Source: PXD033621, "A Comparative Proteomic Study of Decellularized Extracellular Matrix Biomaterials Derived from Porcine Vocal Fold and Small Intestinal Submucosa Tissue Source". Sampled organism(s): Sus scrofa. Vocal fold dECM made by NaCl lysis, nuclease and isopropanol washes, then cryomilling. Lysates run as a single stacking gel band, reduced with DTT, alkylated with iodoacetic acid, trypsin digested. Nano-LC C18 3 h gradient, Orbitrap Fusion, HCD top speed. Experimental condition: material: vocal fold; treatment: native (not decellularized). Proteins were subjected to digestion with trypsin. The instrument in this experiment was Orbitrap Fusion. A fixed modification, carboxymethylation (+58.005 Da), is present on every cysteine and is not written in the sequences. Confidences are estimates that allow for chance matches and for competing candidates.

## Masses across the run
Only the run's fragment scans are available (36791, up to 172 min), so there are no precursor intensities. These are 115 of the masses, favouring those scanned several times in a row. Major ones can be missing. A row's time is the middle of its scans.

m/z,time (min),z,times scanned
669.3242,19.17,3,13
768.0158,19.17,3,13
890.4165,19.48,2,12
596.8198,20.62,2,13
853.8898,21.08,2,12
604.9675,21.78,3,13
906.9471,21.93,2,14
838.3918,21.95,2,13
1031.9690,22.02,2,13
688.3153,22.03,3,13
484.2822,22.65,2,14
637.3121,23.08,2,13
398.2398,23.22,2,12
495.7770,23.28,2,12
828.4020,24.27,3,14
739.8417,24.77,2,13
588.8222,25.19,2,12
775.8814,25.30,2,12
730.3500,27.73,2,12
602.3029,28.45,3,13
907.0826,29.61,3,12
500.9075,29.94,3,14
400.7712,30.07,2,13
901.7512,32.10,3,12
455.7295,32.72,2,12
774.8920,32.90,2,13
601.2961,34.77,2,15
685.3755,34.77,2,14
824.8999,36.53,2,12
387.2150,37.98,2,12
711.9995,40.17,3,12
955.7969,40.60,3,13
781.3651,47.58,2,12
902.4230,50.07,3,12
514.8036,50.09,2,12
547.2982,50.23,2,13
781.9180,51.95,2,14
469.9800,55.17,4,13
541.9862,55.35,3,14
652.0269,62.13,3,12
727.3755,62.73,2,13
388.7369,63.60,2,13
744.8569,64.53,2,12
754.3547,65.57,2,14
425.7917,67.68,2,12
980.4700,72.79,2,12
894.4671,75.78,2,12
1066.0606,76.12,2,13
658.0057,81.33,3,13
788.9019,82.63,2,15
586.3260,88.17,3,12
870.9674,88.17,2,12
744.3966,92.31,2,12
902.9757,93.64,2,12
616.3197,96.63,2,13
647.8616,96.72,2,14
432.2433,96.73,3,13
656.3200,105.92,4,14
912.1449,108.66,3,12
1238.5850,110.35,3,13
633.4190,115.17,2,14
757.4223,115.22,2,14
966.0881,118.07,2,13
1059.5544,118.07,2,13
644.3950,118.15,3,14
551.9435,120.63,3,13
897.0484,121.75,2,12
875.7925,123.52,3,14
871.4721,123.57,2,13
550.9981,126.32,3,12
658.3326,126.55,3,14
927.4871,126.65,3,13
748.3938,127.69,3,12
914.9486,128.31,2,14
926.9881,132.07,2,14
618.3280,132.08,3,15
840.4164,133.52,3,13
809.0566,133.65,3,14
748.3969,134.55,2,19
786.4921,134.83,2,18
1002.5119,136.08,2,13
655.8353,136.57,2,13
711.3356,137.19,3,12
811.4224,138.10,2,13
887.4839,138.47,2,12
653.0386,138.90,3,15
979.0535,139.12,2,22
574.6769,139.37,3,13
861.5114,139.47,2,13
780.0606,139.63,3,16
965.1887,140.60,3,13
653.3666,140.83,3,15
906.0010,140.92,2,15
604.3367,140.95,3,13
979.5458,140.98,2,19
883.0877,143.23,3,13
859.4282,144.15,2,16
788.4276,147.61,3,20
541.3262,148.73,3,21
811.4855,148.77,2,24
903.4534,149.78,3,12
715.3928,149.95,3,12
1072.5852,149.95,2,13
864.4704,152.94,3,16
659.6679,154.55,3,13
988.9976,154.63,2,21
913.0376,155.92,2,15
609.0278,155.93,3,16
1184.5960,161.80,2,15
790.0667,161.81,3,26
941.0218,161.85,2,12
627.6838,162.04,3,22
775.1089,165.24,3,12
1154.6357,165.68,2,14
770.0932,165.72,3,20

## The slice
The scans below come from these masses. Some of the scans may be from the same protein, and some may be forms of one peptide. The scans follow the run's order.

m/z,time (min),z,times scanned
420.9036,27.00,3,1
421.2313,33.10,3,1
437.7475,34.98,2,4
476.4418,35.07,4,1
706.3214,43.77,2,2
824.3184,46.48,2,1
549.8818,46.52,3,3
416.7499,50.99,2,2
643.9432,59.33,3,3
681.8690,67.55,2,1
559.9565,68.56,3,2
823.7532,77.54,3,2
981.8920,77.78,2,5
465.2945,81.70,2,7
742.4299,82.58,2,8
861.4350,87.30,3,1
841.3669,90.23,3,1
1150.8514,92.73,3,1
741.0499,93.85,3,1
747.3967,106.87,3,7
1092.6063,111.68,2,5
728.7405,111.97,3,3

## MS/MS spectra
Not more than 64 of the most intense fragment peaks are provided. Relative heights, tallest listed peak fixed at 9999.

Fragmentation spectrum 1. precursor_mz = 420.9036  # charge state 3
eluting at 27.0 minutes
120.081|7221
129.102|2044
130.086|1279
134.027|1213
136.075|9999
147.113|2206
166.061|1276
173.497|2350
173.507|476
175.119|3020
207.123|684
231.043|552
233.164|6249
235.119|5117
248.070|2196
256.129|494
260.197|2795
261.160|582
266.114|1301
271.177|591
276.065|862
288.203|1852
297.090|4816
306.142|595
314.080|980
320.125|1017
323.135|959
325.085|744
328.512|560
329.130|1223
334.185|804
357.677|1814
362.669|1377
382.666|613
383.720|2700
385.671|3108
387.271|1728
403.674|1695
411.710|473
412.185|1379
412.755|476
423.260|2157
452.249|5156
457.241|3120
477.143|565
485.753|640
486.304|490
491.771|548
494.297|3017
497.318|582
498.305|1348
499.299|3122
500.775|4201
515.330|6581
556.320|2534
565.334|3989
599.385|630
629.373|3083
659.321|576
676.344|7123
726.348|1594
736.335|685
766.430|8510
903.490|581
Proposed peptides:
#1 FLPHHNNLLR: near certain
Source protein: Long palate lung and nasal epithelium protein 5 (BPIFB5, A0A4X1T131)
Marked peaks: 120.081 (immonium F), 175.119 (y1+), 233.164 (a2+), 261.160 (b2+), 271.177 (y2-NH3+), 288.203 (y2+), 334.185 (y8+++), 383.720 (y6++), 452.249 (y7++), 497.318 (y4-H2O+), 498.305 (y4-NH3+), 500.775 (y8++), 515.330 (y4+), 629.373 (y5+), 766.430 (y6+), 903.490 (y7+)
Likely interfering peptide: NCAAYLK, charge 2, m/z 420.70; its peaks: 147.113 (y1+), 260.197 (y2+), 276.065 (b2+), 423.260 (y3+), 494.297 (y4+), 565.334 (y5+), 726.348 (y6+)

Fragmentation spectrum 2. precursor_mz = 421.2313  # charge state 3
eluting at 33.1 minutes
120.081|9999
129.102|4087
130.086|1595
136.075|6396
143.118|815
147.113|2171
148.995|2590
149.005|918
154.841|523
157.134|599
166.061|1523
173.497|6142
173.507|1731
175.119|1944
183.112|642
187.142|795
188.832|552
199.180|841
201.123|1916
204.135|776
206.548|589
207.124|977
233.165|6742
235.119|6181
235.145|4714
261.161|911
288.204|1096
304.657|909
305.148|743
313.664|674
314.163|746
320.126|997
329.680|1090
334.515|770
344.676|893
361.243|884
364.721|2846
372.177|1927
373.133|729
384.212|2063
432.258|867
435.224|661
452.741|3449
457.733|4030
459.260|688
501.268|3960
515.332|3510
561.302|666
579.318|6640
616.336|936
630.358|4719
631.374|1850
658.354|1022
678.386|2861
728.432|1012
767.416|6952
Against scan 1, the neutral mass is about 0.98 Da heavier. Shared peaks include that scan's b2+, y1+, y2+ and y4+. Moved by the same mass, divided by the ion's charge: scan 1's y5+ to 630.358, y6+ to 767.416, y6++ to 384.212, y7++ to 452.741, y8++ to 501.268.
Proposed peptides:
#1 FLPHHN(+0.98)NLLR: near certain
Source protein: Long palate lung and nasal epithelium protein 5 (BPIFB5, A0A4X1T131)
Marked peaks: 120.081 (immonium F), 175.119 (y1+), 233.165 (a2+), 261.161 (b2+), 288.204 (y2+), 334.515 (y8+++), 372.177 (int(PHH)), 384.212 (y6++), 452.741 (y7++), 501.268 (y8++), 515.332 (y4+), 630.358 (y5+), 767.416 (y6+)

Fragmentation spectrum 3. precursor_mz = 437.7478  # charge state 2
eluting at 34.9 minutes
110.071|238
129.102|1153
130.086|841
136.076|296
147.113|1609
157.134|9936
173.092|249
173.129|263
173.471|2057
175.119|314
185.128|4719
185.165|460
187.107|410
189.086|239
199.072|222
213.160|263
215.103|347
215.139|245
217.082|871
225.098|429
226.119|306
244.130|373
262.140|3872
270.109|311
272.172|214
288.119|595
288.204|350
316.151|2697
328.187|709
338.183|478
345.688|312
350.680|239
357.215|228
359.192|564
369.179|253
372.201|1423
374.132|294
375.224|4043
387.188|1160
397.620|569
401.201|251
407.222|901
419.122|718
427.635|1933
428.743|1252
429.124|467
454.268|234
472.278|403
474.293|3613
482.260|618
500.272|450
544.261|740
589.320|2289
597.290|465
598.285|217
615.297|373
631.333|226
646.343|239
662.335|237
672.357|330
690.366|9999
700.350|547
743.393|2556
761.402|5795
Proposed peptides:
#1 LATDVLDK: near certain
Source protein: Long palate lung and nasal epithelium protein 5 (BPIFB5, A0A4X1T131)
Marked peaks: 129.102 (y1-H2O+), 130.086 (y1-NH3+), 147.113 (y1+), 157.134 (a2+), 173.092 (int(AT)), 185.128 (b2+), 185.165 (int(VL-CO)), 187.107 (int(DV-CO)), 189.086 (int(TD-CO)), 199.072 (int(TD-H2O)), 213.160 (int(VL)), 215.103 (int(DV)), 217.082 (int(TD)), 244.130 (y2-H2O+), 262.140 (y2+), 270.109 (int(ATD-H2O)), 288.119 (int(ATD)), 316.151 (int(TDV)), 328.187 (int(DVL)), 345.688 (y6++), 357.215 (y3-H2O+), 372.201 (y7-H2O++), 375.224 (y3+), 387.188 (int(ATDV)), 401.201 (b4+), 428.743 (precursor-H2O++), 472.278 (a5+), 474.293 (y4+), 482.260 (b5-H2O+), 500.272 (b5+), 589.320 (y5+), 672.357 (y6-H2O+), 690.366 (y6+), 743.393 (y7-H2O+), 761.402 (y7+)

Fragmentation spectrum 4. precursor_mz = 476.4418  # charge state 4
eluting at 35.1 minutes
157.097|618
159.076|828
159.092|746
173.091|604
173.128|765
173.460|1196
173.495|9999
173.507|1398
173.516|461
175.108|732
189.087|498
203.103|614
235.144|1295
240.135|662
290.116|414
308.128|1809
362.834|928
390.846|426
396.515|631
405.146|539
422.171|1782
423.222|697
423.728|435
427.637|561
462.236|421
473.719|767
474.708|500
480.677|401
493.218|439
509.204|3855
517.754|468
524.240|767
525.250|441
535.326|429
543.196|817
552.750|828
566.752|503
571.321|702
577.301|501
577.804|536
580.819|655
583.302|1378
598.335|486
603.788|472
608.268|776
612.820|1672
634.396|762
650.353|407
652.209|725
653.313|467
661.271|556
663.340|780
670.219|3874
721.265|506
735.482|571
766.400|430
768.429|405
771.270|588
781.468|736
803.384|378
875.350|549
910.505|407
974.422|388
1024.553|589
Proposed peptides:
#1 GTVWHKDCFTCSNCK: near certain
Source protein: Four and a half LIM domains protein 1 (F6PXR6)
Marked peaks: 159.076 (b2+), 159.092 (immonium W), 240.135 (b3-H2O+), 290.116 (y2-H2O+), 308.128 (y2+), 405.146 (y3-NH3+), 422.171 (y3+), 493.218 (b8++), 509.204 (y4+), 566.752 (b9++), 608.268 (b10-H2O++), 652.209 (y5-H2O+), 670.219 (y5+), 721.265 (y11-H2O++), 771.270 (y6+)
Likely interfering peptide: TTAENEFVM(+15.99)LKK, charge 3, m/z 476.25; its peaks: 203.103 (b2+), 535.326 (y4+), 634.396 (y5+), 781.468 (y6+), 910.505 (y7+), 1024.553 (y8+)

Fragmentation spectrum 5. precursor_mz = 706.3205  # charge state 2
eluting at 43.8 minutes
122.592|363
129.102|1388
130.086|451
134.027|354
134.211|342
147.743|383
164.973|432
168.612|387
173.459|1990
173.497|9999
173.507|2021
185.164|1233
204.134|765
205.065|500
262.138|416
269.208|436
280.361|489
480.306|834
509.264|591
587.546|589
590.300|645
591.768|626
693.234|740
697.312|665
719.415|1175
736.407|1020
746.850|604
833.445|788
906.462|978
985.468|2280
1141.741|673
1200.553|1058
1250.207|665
Proposed peptides:
#1 CAGCKNPITGFGK: very likely
Source protein: Four and a half LIM domains protein 1 (F6PXR6)
Marked peaks: 129.102 (y1-H2O+), 130.086 (y1-NH3+), 134.027 (a1+), 204.134 (y2+), 205.065 (a2+), 509.264 (y5+), 590.300 (y11++), 693.234 (b6+), 697.312 (precursor-H2O++), 719.415 (y7+), 833.445 (y8+)

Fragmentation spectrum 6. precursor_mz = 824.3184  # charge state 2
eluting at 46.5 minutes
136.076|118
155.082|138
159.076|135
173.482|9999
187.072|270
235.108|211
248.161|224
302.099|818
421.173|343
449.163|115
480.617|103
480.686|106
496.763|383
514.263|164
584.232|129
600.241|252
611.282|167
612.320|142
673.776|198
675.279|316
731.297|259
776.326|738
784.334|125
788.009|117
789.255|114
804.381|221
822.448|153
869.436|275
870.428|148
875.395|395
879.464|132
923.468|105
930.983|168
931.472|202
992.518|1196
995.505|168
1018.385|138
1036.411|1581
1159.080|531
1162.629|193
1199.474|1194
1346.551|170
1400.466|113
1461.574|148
Proposed peptides:
#1 GEDFYCVTCHETK: near certain
Source protein: Four and a half LIM domains protein 1 (F6PXR6)
Marked peaks: 136.076 (immonium Y), 159.076 (a2+), 187.072 (b2+), 248.161 (y2+), 302.099 (b3+), 421.173 (a4+), 449.163 (b4+), 514.263 (y4+), 600.241 (y9++), 673.776 (y10++), 675.279 (y5+), 731.297 (y11++), 776.326 (y6+), 875.395 (y7+), 1036.411 (y8+), 1199.474 (y9+), 1346.551 (y10+), 1400.466 (b11+), 1461.574 (y11+)

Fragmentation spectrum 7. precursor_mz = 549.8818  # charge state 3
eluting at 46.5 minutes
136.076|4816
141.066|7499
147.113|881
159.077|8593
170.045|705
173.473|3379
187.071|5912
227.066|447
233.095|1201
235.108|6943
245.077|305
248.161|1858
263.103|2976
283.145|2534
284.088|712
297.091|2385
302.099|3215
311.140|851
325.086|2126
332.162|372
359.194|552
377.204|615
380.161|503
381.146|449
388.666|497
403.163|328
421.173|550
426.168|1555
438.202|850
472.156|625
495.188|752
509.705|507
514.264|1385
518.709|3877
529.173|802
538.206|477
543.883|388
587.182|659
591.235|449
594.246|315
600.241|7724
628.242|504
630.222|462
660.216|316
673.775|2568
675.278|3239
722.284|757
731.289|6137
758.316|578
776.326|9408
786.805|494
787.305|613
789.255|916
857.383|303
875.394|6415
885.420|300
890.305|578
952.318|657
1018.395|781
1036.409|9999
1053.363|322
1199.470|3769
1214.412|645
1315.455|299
Same neutral mass as scan 6, in a different charge state and at about the same time. Shared peaks include that scan's y5+, y6+, y7+, y8+, y9+, y9++, y10++ and y11++.
Proposed peptides:
#1 GEDFYCVTCHETK: near certain
Source protein: Four and a half LIM domains protein 1 (F6PXR6)
Marked peaks: 136.076 (immonium Y), 147.113 (y1+), 159.077 (a2+), 187.071 (b2+), 227.066 (int(ED-H2O)), 235.108 (int(DF-CO)), 245.077 (int(ED)), 248.161 (y2+), 263.103 (int(DF)), 283.145 (int(FY-CO)), 284.088 (b3-H2O+), 297.091 (int(YC-CO)), 302.099 (b3+), 311.140 (int(FY)), 325.086 (int(YC)), 359.194 (y3-H2O+), 377.204 (y3+), 388.666 (y6++), 426.168 (int(DFY)), 438.202 (y7++), 472.156 (int(FYC)), 509.705 (y8-H2O++), 514.264 (y4+), 518.709 (y8++), 529.173 (int(TCHE)), 543.883 (precursor-H2O+++), 587.182 (int(DFYC)), 591.235 (y9-H2O++), 600.241 (y9++), 673.775 (y10++), 675.278 (y5+), 722.284 (y11-H2O++), 731.289 (y11++), 758.316 (y6-H2O+), 776.326 (y6+), 786.805 (y12-H2O++), 787.305 (y12-H2O++ isotope), 857.383 (y7-H2O+), 875.394 (y7+), 1018.395 (y8-H2O+), 1036.409 (y8+), 1199.470 (y9+)

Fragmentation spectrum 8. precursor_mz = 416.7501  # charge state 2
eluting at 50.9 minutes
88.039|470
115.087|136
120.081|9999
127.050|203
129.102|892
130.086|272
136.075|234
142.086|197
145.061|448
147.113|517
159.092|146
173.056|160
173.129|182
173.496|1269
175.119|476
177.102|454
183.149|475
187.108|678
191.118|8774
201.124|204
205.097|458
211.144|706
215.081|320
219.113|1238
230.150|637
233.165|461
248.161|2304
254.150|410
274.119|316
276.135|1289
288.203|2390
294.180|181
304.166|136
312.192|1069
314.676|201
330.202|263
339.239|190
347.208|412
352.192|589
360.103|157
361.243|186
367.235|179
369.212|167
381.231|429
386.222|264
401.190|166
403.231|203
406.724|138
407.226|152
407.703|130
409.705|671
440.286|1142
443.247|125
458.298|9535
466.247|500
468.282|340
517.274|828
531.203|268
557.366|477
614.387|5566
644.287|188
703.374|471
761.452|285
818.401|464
Proposed peptides:
#1 AFGVPLTK: near certain
Source protein: Short-chain specific acyl-CoA dehydrogenase, mitochondrial (ACADS, P79273)
Marked peaks: 120.081 (immonium F), 129.102 (y1-H2O+), 130.086 (y1-NH3+), 147.113 (y1+), 177.102 (int(FG-CO)), 183.149 (int(PL-CO)), 191.118 (a2+), 205.097 (int(FG)), 211.144 (int(PL)), 219.113 (b2+), 230.150 (y2-H2O+), 248.161 (y2+), 254.150 (int(GVP)), 276.135 (b3+), 294.180 (int(PLT-H2O)), 304.166 (int(FGV)), 312.192 (int(PLT)), 361.243 (y3+), 367.235 (int(GVPL)), 381.231 (y7++), 440.286 (y4-H2O+), 458.298 (y4+), 557.366 (y5+), 614.387 (y6+), 761.452 (y7+)

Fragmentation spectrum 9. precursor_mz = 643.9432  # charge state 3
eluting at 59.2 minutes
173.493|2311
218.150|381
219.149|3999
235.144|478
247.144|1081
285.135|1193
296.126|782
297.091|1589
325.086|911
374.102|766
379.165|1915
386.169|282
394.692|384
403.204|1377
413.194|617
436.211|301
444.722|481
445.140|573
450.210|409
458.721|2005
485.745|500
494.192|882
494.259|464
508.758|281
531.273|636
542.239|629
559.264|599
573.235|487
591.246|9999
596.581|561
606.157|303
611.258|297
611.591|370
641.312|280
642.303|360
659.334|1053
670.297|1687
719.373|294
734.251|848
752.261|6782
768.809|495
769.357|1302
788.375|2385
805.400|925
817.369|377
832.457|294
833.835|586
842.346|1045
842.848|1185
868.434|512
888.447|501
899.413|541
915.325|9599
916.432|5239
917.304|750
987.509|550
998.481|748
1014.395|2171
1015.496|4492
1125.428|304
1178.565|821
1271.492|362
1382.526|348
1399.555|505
Proposed peptides:
#1 FVFHQEQVYCPDCAK: near certain
Source protein: Four and a half LIM domains protein 1 (F6PXR6)
Marked peaks: 218.150 (y2+), 219.149 (a2+), 247.144 (b2+), 285.135 (int(FH)), 296.126 (y5++), 297.091 (int(YC-CO)), 325.086 (int(YC)), 374.102 (int(CPD)), 379.165 (y3+), 386.169 (int(QEQ)), 394.692 (b6++), 413.194 (int(FHQ)), 445.140 (int(PDCA)), 450.210 (b7-NH3++), 458.721 (b7++), 494.192 (y4+), 531.273 (b4+), 542.239 (int(FHQE)), 573.235 (y5-H2O+), 591.246 (y5+), 642.303 (b5-NH3+), 659.334 (b5+), 670.297 (b10++), 734.251 (y6-H2O+), 752.261 (y6+), 768.809 (y12++), 788.375 (b6+), 833.835 (y13-NH3++), 842.346 (y13++), 842.848 (y13++ isotope), 899.413 (b7-NH3+), 915.325 (y7+), 916.432 (b7+), 987.509 (a8+), 998.481 (b8-NH3+), 1014.395 (y8+), 1015.496 (b8+), 1125.428 (y9-NH3+), 1178.565 (b9+), 1271.492 (y10+), 1382.526 (y11-NH3+), 1399.555 (y11+)

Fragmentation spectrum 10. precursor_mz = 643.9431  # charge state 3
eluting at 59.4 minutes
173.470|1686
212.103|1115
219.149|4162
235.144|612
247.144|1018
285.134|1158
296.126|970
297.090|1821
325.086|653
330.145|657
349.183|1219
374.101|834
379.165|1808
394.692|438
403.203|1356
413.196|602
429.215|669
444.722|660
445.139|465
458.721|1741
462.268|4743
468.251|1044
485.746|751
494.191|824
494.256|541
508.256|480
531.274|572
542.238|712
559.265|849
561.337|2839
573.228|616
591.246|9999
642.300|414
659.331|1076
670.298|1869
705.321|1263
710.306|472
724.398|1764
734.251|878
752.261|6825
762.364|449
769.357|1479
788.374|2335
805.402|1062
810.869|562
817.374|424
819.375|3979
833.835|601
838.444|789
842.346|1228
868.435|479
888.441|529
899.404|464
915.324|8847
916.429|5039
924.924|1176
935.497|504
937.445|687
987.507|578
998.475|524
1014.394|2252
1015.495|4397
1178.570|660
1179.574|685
The same precursor as scan 9 and at about the same time. The peaks in common include that scan's y3+, y4+, y5+, y5++, y6+, y7+, y8+ and y13++.
Proposed peptides:
#1 FVFHQEQVYCPDCAK: near certain
Source protein: Four and a half LIM domains protein 1 (F6PXR6)
Marked peaks: 219.149 (a2+), 247.144 (b2+), 285.134 (int(FH)), 296.126 (y5++), 297.090 (int(YC-CO)), 325.086 (int(YC)), 374.101 (int(CPD)), 379.165 (y3+), 394.692 (b6++), 413.196 (int(FHQ)), 445.139 (int(PDCA)), 458.721 (b7++), 494.191 (y4+), 508.256 (b8++), 531.274 (b4+), 542.238 (int(FHQE)), 573.228 (y5-H2O+), 591.246 (y5+), 642.300 (b5-NH3+), 659.331 (b5+), 670.298 (b10++), 710.306 (b11-NH3++), 734.251 (y6-H2O+), 752.261 (y6+), 788.374 (b6+), 833.835 (y13-NH3++), 842.346 (y13++), 888.441 (a7+), 899.404 (b7-NH3+), 915.324 (y7+), 916.429 (b7+), 987.507 (a8+), 998.475 (b8-NH3+), 1014.394 (y8+), 1015.495 (b8+), 1178.570 (b9+)
Likely interfering peptide: TDLNHENLKGGDDLDPNYVLSSR, charge 4, m/z 643.81; its peaks: 349.183 (y3+), 462.268 (y4+), 561.337 (y5+), 724.398 (y6+), 838.444 (y7+), 935.497 (y8+), 937.445 (b8+), 1179.574 (b11+)

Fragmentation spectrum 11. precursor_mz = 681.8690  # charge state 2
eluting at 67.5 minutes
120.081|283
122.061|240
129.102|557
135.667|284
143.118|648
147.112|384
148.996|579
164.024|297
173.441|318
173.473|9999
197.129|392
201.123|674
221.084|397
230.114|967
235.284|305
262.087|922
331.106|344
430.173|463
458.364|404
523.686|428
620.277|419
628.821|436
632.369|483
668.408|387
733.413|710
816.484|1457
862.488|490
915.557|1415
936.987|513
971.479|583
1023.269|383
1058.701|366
Proposed peptides:
#1 M(+15.99)NSVVAIDLAVSK: very likely
Source protein: Nidogen-1 (NID1, F1RGY5)
Marked peaks: 129.102 (y1-H2O+), 147.112 (y1+), 262.087 (b2+), 331.106 (b3-H2O+), 430.173 (b4-H2O+), 632.369 (y6+), 816.484 (y8+), 915.557 (y9+)

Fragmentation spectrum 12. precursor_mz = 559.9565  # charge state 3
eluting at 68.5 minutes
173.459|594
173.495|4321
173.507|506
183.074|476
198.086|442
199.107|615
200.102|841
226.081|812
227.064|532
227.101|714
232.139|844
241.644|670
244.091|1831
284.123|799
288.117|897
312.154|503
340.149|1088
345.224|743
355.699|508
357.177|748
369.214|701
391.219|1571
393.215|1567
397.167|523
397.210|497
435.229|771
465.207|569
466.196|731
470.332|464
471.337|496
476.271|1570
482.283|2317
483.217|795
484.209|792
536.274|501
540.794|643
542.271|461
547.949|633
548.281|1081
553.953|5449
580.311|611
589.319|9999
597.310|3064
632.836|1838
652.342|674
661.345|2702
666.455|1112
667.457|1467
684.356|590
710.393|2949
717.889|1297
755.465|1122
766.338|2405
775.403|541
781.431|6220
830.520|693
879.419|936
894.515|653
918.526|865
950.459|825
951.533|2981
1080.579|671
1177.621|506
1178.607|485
Proposed peptides:
#1 QDLGSPEGIALDHLGR: near certain
Source protein: Nidogen-1 (NID1, F1RGY5)
Marked peaks: 199.107 (int(PE-CO)), 226.081 (b2-H2O+), 227.064 (b2-NH3+), 227.101 (int(PE)), 232.139 (y2+), 241.644 (y4++), 244.091 (b2+), 284.123 (int(PEG)), 340.149 (b3-NH3+), 345.224 (y3+), 355.699 (y6++), 357.177 (b3+), 391.219 (y7++), 397.167 (b4-NH3+), 397.210 (int(PEGI)), 476.271 (y9++), 482.283 (y4+), 483.217 (b5-H2O+), 540.794 (y10++), 553.953 (precursor-H2O+++), 580.311 (y11-H2O++), 589.319 (y11++), 597.310 (y5+), 632.836 (y12++), 652.342 (y13-H2O++), 661.345 (y13++), 710.393 (y6+), 717.889 (y14++), 766.338 (b8-H2O+), 775.403 (y15++), 781.431 (y7+), 879.419 (b9-H2O+), 894.515 (y8+), 950.459 (b10-H2O+), 951.533 (y9+), 1080.579 (y10+), 1177.621 (y11+)

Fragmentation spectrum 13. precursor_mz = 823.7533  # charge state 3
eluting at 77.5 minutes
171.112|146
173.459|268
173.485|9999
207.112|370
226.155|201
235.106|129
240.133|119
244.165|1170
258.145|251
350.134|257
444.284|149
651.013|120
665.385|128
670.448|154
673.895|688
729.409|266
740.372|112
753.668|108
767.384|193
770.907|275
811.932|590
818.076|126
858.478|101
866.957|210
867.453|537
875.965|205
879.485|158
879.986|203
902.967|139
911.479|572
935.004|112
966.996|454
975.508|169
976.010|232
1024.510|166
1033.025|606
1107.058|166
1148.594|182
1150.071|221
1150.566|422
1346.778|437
Proposed peptides:
#1 GISFDQAQM(+15.99)EPSQNHLLLTVPK: near certain
Source protein: Long palate lung and nasal epithelium protein 5 (BPIFB5, A0A4X1T131)
Marked peaks: 171.112 (b2+), 226.155 (y2-H2O+), 240.133 (b3-H2O+), 244.165 (y2+), 258.145 (b3+), 350.134 (int(SFD)), 444.284 (y4+), 665.385 (y12-NH3++), 670.448 (y6+), 673.895 (y12++), 729.409 (y13-H2O++), 811.932 (y14++), 818.076 (precursor-NH3+++), 866.957 (y15-H2O++), 867.453 (y15-NH3++), 875.965 (y15++), 879.485 (y16-CH4SO++), 879.986 (y16-CH4SO++ isotope), 902.967 (y16-NH3++), 911.479 (y16++), 966.996 (y17-NH3++), 975.508 (y17++), 976.010 (y17++ isotope), 1024.510 (y18-NH3++), 1033.025 (y18++), 1150.071 (y20++), 1150.566 (y20++ isotope), 1346.778 (y12+)

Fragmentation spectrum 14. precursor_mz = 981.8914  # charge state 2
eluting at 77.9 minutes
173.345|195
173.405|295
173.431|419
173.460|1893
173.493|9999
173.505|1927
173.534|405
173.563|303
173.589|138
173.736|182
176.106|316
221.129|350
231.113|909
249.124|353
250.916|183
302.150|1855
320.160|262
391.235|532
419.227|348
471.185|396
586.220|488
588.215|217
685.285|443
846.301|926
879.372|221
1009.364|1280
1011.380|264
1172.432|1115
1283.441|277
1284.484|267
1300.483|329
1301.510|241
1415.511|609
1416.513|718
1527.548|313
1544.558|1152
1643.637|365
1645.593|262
Proposed peptides:
#1 FTAVEDQYYCVDCYK: near certain
Source protein: Four and a half LIM domains protein 1 (F6PXR6)
Marked peaks: 221.129 (a2+), 231.113 (b2-H2O+), 249.124 (b2+), 302.150 (b3-H2O+), 320.160 (b3+), 391.235 (a4+), 419.227 (b4+), 471.185 (y3+), 586.220 (y4+), 685.285 (y5+), 846.301 (y6+), 1009.364 (y7+), 1172.432 (y8+), 1300.483 (y9+), 1415.511 (y10+), 1416.513 (y10+ isotope), 1544.558 (y11+), 1643.637 (y12+)

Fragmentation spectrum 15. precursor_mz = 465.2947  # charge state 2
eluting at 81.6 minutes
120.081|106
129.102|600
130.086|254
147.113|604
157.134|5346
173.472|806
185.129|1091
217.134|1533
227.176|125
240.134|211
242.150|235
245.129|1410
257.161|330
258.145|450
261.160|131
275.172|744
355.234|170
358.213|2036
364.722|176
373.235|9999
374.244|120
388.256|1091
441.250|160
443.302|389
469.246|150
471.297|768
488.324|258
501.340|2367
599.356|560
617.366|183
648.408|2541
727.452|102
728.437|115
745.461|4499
Proposed peptides:
#1 ALPFLLQK: near certain
Source protein: Long palate lung and nasal epithelium protein 5 (BPIFB5, A0A4X1T131)
Marked peaks: 120.081 (immonium F), 129.102 (y1-H2O+), 130.086 (y1-NH3+), 147.113 (y1+), 157.134 (a2+), 185.129 (b2+), 217.134 (int(PF-CO)), 227.176 (int(LL)), 242.150 (int(LQ)), 245.129 (int(PF)), 257.161 (y2-H2O+), 258.145 (y2-NH3+), 261.160 (int(FL)), 275.172 (y2+), 355.234 (int(LLQ)), 358.213 (int(LPF)), 364.722 (y6-NH3++), 373.235 (y6++), 374.244 (int(FLL)), 388.256 (y3+), 471.297 (int(LPFL)), 501.340 (y4+), 599.356 (int(PFLLQ)), 648.408 (y5+), 728.437 (y6-NH3+), 745.461 (y6+)

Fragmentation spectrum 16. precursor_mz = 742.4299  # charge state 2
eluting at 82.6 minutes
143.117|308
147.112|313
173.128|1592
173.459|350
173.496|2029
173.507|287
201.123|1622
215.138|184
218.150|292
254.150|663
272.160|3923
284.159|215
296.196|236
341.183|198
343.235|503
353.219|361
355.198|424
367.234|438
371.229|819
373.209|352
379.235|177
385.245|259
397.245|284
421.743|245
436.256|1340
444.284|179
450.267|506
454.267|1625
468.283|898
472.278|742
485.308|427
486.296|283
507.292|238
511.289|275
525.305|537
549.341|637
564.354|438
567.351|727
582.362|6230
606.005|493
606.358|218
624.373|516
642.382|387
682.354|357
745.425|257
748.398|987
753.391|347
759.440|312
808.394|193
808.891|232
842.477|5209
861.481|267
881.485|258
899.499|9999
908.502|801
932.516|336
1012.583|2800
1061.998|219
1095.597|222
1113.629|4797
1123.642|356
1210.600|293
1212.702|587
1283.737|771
Proposed peptides:
#1 SIAVTLGPYPPGLAK: near certain
Source protein: Long palate lung and nasal epithelium protein 5 (BPIFB5, A0A4X1T131)
Marked peaks: 147.112 (y1+), 173.128 (a2+), 201.123 (b2+), 215.138 (int(TL)), 218.150 (y2+), 254.150 (b3-H2O+), 272.160 (b3+), 343.235 (a4+), 353.219 (b4-H2O+), 371.229 (b4+), 385.245 (int(IAVT)), 421.743 (y8++), 436.256 (int(PPGLA)), 444.284 (a5+), 454.267 (b5-H2O+), 468.283 (y5-NH3+), 472.278 (b5+), 485.308 (y5+), 567.351 (b6-H2O+), 582.362 (y6+), 624.373 (b7-H2O+), 642.382 (b7+), 745.425 (y7+), 842.477 (y8+), 899.499 (y9+), 1012.583 (y10+), 1113.629 (y11+), 1212.702 (y12+), 1283.737 (y13+)

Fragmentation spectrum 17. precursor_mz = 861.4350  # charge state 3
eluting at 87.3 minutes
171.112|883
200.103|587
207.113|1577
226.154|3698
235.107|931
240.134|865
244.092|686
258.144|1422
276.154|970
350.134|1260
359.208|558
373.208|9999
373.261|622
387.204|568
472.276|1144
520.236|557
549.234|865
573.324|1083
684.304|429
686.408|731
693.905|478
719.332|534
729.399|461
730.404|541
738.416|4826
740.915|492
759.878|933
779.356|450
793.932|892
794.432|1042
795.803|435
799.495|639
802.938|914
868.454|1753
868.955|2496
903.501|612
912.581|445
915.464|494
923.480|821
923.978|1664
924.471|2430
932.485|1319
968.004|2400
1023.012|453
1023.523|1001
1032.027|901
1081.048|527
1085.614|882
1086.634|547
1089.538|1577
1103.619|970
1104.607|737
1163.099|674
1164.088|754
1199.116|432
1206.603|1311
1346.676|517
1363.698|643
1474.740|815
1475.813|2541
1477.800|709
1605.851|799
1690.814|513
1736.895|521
Compared with scan 13, this peptide measures about 113.05 Da heavier. Recurring here: that scan's b2+ and b3+. Shifted by that mass, divided by the ion's charge: that scan's y14++ to 868.454 (y15++ here), y15++ to 932.485 (y16++ here), y16++ to 968.004 (y17++ here), y17++ to 1032.027 (y18++ here), y18++ to 1089.538 (y19++ here).
Proposed peptides:
#1 GISFDQAQMEPSQNHLLLTVPKE: near certain
Source protein: Long palate lung and nasal epithelium protein 5 (BPIFB5, A0A4X1T131)
Marked peaks: 171.112 (b2+), 200.103 (int(QA)), 207.113 (int(SF-CO)), 226.154 (int(PK)), 235.107 (int(SF)), 240.134 (b3-H2O+), 244.092 (int(DQ)), 258.144 (b3+), 276.154 (y2+), 350.134 (int(SFD)), 373.208 (y3+), 387.204 (b4-H2O+), 472.276 (y4+), 520.236 (b5+), 573.324 (y5+), 686.408 (y6+), 719.332 (b7+), 729.399 (y13-H2O++), 738.416 (y13++), 793.932 (y14-H2O++), 794.432 (y14-NH3++), 799.495 (y7+), 802.938 (y14++), 868.454 (y15++), 868.955 (y15++ isotope), 912.581 (y8+), 923.480 (y16-H2O++), 923.978 (y16-NH3++), 932.485 (y16++), 968.004 (y17++), 1023.012 (y18-H2O++), 1023.523 (y18-NH3++), 1032.027 (y18++), 1081.048 (y19-NH3++), 1089.538 (y19++), 1163.099 (y20++), 1206.603 (y21++), 1475.813 (y13+)

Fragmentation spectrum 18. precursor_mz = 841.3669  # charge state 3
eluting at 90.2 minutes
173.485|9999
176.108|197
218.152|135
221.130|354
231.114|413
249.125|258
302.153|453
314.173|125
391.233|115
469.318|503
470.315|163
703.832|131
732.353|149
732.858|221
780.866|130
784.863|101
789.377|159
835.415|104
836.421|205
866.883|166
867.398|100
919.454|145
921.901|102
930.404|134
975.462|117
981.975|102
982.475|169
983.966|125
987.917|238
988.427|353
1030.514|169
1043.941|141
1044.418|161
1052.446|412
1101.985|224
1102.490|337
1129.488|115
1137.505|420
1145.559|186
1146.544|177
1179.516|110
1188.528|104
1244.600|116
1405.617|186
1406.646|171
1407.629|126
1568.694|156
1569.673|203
Against scan 14, this peptide measures about 559.31 Da heavier. Recurring here: that scan's b2+. Shifted by that mass: scan 14's y3+ to 1030.514 (y8+ here), y5+ to 1244.600 (y10+ here), y6+ to 1405.617 (y11+ here), y7+ to 1568.694 (y12+ here).
Proposed peptides:
#1 FTAVEDQYYCVDCYKNFVAK: near certain
Source protein: Four and a half LIM domains protein 1 (F6PXR6)
Marked peaks: 218.152 (y2+), 221.130 (a2+), 231.114 (b2-H2O+), 249.125 (b2+), 302.153 (b3-H2O+), 784.863 (y12++), 921.901 (y14-NH3++), 930.404 (y14++), 987.917 (y15++), 988.427 (y15++ isotope), 1030.514 (y8+), 1043.941 (y16-NH3++), 1052.446 (y16++), 1101.985 (y17++), 1102.490 (y17++ isotope), 1137.505 (y18++), 1145.559 (y9+), 1179.516 (y19-NH3++), 1188.528 (b19++), 1244.600 (y10+), 1405.617 (y11+), 1568.694 (y12+)

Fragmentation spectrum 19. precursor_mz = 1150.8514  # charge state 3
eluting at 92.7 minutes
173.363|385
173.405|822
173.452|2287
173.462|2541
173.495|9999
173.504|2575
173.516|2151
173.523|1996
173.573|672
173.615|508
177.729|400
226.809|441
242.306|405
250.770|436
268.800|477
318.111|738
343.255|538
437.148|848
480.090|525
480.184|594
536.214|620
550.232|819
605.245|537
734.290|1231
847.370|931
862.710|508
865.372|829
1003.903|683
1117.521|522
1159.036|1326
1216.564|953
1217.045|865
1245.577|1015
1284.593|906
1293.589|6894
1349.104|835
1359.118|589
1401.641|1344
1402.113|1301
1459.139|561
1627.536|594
Proposed peptides:
#1 VGCFALSEPGN(+0.98)GSDAGAAATTAQADHDSWVLSGTK: toss-up
Source protein: Short-chain specific acyl-CoA dehydrogenase, mitochondrial (ACADS, P79273), if the peptide is right
Marked peaks: 318.111 (b3+), 437.148 (int(GCFA)), 536.214 (b5+), 847.370 (b8-H2O+), 865.372 (b8+), 1159.036 (y24++), 1216.564 (y25++), 1284.593 (y27-H2O++), 1293.589 (y27++), 1349.104 (y28-H2O++), 1401.641 (y29++)

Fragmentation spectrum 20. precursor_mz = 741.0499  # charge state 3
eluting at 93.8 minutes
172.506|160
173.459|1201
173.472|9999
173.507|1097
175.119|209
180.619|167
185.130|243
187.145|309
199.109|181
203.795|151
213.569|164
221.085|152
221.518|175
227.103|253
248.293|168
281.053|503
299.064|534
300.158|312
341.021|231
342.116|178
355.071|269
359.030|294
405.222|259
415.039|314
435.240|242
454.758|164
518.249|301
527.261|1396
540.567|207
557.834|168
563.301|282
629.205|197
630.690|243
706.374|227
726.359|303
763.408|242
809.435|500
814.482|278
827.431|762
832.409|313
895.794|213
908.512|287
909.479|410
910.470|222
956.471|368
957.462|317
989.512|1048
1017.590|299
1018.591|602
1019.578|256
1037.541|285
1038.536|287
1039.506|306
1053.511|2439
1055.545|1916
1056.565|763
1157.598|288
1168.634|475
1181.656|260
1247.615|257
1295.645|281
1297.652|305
Proposed peptides:
#1 LHTIFQSVELPETYQM(+15.99)LR: very likely
Source protein: Short-chain specific acyl-CoA dehydrogenase, mitochondrial (ACADS, P79273)
Marked peaks: 175.119 (y1+), 405.222 (b7-H2O++), 435.240 (y3+), 454.758 (b8-H2O++), 518.249 (y8-H2O++), 527.261 (y8++), 563.301 (y4+), 726.359 (y5+), 763.408 (y6-CH4SO+), 809.435 (b7-H2O+), 827.431 (b7+), 908.512 (b8-H2O+), 909.479 (b8-NH3+), 989.512 (y8-CH4SO+), 1037.541 (b9-H2O+), 1038.536 (b9-NH3+), 1053.511 (y8+), 1055.545 (b9+), 1168.634 (b10+), 1295.645 (y10+)

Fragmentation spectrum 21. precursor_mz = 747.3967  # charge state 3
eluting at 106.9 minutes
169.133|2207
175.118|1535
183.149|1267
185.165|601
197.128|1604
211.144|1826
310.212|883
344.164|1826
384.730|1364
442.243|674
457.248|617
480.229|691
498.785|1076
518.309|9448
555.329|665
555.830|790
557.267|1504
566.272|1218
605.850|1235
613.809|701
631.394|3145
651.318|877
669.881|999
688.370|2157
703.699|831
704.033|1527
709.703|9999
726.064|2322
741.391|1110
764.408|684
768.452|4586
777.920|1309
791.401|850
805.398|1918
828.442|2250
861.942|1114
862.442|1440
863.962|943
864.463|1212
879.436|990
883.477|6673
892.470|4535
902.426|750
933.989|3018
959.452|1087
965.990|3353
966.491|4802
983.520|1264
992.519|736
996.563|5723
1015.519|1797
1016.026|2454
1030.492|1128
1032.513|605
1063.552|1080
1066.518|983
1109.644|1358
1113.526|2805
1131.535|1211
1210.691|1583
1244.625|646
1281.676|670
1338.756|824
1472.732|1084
Proposed peptides:
#1 IPVM(+15.99)GATSEGATILDHLPFVR: very likely
Source protein: Long palate lung and nasal epithelium protein 5 (BPIFB5, A0A4X1T131)
Marked peaks: 169.133 (int(PV-CO)), 175.118 (y1+), 183.149 (a2+), 197.128 (int(PV)), 211.144 (b2+), 310.212 (b3+), 344.164 (int(PVM(+15.99))), 384.730 (y6++), 442.243 (y7++), 457.248 (b4+), 498.785 (y8++), 518.309 (y4+), 555.329 (y9++), 555.830 (y9++ isotope), 605.850 (y10++), 631.394 (y5+), 669.881 (y12++), 709.703 (y20+++), 726.064 (precursor-CH4SO+++), 741.391 (precursor-H2O+++), 768.452 (y6+), 777.920 (y14++), 805.398 (b16++), 828.442 (y15++), 861.942 (b17++), 862.442 (b17++ isotope), 863.962 (y16++), 864.463 (y16++ isotope), 883.477 (y7+), 892.470 (y17++), 902.426 (b9+), 933.989 (y18-CH4SO++), 959.452 (b10+), 965.990 (y18++), 966.491 (b11-CH4SO+), 983.520 (y19-CH4SO++), 996.563 (y8+), 1015.519 (y19++), 1016.026 (y19++ isotope), 1030.492 (b11+), 1109.644 (y9+), 1113.526 (b12-H2O+), 1131.535 (b12+), 1210.691 (y10+), 1244.625 (b13+), 1338.756 (y12+), 1472.732 (b15+)

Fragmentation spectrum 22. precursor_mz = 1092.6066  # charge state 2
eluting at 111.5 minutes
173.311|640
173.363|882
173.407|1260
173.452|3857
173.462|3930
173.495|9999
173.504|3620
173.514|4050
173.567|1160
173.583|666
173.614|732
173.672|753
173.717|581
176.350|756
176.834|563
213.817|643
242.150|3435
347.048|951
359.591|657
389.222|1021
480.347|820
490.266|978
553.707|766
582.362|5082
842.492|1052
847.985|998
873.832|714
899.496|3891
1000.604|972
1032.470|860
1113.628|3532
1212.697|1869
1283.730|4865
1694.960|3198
Compared with scan 16, this peptide measures about 700.35 Da heavier. Recurring here: scan 16's y6+, y8+, y9+, y11+, y12+ and y13+.
Proposed peptides:
#1 LQFTPNSIAVTLGPYPPGLAK: very likely
Source protein: Long palate lung and nasal epithelium protein 5 (BPIFB5, A0A4X1T131)
Marked peaks: 242.150 (b2+), 389.222 (b3+), 490.266 (b4+), 582.362 (y6+), 842.492 (y8+), 847.985 (y17++), 899.496 (y9+), 1113.628 (y11+), 1212.697 (y12+), 1283.730 (y13+), 1694.960 (y17+)

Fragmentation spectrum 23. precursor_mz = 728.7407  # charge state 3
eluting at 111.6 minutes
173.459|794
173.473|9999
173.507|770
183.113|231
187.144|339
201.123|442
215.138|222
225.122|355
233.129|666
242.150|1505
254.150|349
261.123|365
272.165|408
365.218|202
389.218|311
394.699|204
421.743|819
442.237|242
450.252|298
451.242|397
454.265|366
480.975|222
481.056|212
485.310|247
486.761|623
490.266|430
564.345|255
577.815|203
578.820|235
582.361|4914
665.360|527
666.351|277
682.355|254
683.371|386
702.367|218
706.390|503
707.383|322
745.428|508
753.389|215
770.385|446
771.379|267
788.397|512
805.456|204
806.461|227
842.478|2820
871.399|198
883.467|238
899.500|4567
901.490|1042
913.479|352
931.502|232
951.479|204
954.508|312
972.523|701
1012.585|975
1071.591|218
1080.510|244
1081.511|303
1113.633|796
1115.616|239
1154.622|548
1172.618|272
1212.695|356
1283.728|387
Same neutral mass as scan 22, in a different charge state and at about the same time. Recurring here: scan 22's b3+, b4+, y6+, y8+, y9+, y11+, y12+ and y13+.
Proposed peptides:
#1 LQFTPNSIAVTLGPYPPGLAK: near certain
Source protein: Long palate lung and nasal epithelium protein 5 (BPIFB5, A0A4X1T131)
Marked peaks: 187.144 (int(TL-CO)), 201.123 (y2-NH3+), 215.138 (int(TL)), 225.122 (b2-NH3+), 233.129 (int(PY-CO)), 242.150 (b2+), 261.123 (int(PY)), 365.218 (int(PPGL)), 389.218 (b3+), 421.743 (y8++), 450.252 (y9++), 485.310 (y5+), 490.266 (b4+), 582.361 (y6+), 745.428 (y7+), 770.385 (b7-H2O+), 771.379 (b7-NH3+), 788.397 (b7+), 842.478 (y8+), 883.467 (b8-H2O+), 899.500 (y9+), 901.490 (b8+), 954.508 (b9-H2O+), 972.523 (b9+), 1012.585 (y10+), 1071.591 (b10+), 1113.633 (y11+), 1154.622 (b11-H2O+), 1172.618 (b11+), 1212.695 (y12+), 1283.728 (y13+)

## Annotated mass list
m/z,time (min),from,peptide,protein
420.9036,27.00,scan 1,FLPHHNNLLR,BPIFB5
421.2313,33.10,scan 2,FLPHHN(+0.98)NLLR,BPIFB5
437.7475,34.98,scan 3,LATDVLDK,BPIFB5
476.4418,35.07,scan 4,GTVWHKDCFTCSNCK,Four and a half LIM domains protein 1 (F6PXR6)
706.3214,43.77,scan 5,CAGCKNPITGFGK,Four and a half LIM domains protein 1 (F6PXR6)
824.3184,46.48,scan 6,GEDFYCVTCHETK,Four and a half LIM domains protein 1 (F6PXR6)
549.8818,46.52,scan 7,GEDFYCVTCHETK,Four and a half LIM domains protein 1 (F6PXR6)
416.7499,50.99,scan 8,AFGVPLTK,ACADS
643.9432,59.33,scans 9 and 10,FVFHQEQVYCPDCAK,Four and a half LIM domains protein 1 (F6PXR6)
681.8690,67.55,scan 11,M(+15.99)NSVVAIDLAVSK,NID1
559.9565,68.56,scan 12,QDLGSPEGIALDHLGR,NID1
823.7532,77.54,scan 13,GISFDQAQM(+15.99)EPSQNHLLLTVPK,BPIFB5
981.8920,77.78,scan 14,FTAVEDQYYCVDCYK,Four and a half LIM domains protein 1 (F6PXR6)
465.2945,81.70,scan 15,ALPFLLQK,BPIFB5
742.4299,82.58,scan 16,SIAVTLGPYPPGLAK,BPIFB5
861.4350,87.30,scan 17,GISFDQAQMEPSQNHLLLTVPKE,BPIFB5
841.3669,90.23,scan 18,FTAVEDQYYCVDCYKNFVAK,Four and a half LIM domains protein 1 (F6PXR6)
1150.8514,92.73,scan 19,VGCFALSEPGN(+0.98)GSDAGAAATTAQADHDSWVLSGTK (uncertain),"ACADS, if the peptide is right"
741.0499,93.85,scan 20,LHTIFQSVELPETYQM(+15.99)LR,ACADS
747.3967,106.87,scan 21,IPVM(+15.99)GATSEGATILDHLPFVR,BPIFB5
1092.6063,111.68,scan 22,LQFTPNSIAVTLGPYPPGLAK,BPIFB5
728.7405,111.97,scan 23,LQFTPNSIAVTLGPYPPGLAK,BPIFB5

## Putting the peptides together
- Scans 1, 2, 3, 13, 15, 16, 17, 21, 22 and 23: 8 peptides of Long palate lung and nasal epithelium protein 5 (BPIFB5, A0A4X1T131). These scans cover residues 54-74, 200-215, 413-433, 450-459 and 470-492 of its 492 residues.
- Scans 4, 5, 6, 7, 9, 10, 14 and 18: 6 peptides of Four and a half LIM domains protein 1 (F6PXR6). These scans cover residues 163-177, 189-201, 244-263, 265-277 and 308-322 of its 324 residues.
- Scans 8 and 20: 2 peptides of Short-chain specific acyl-CoA dehydrogenase, mitochondrial (ACADS, P79273). These scans cover residues 25-42 and 299-306 of its 413 residues. Scan 19 may belong here too.
- Scans 11 and 12: 2 peptides of Nidogen-1 (NID1, F1RGY5). These scans cover residues 1012-1027 and 1232-1244 of its 1309 residues.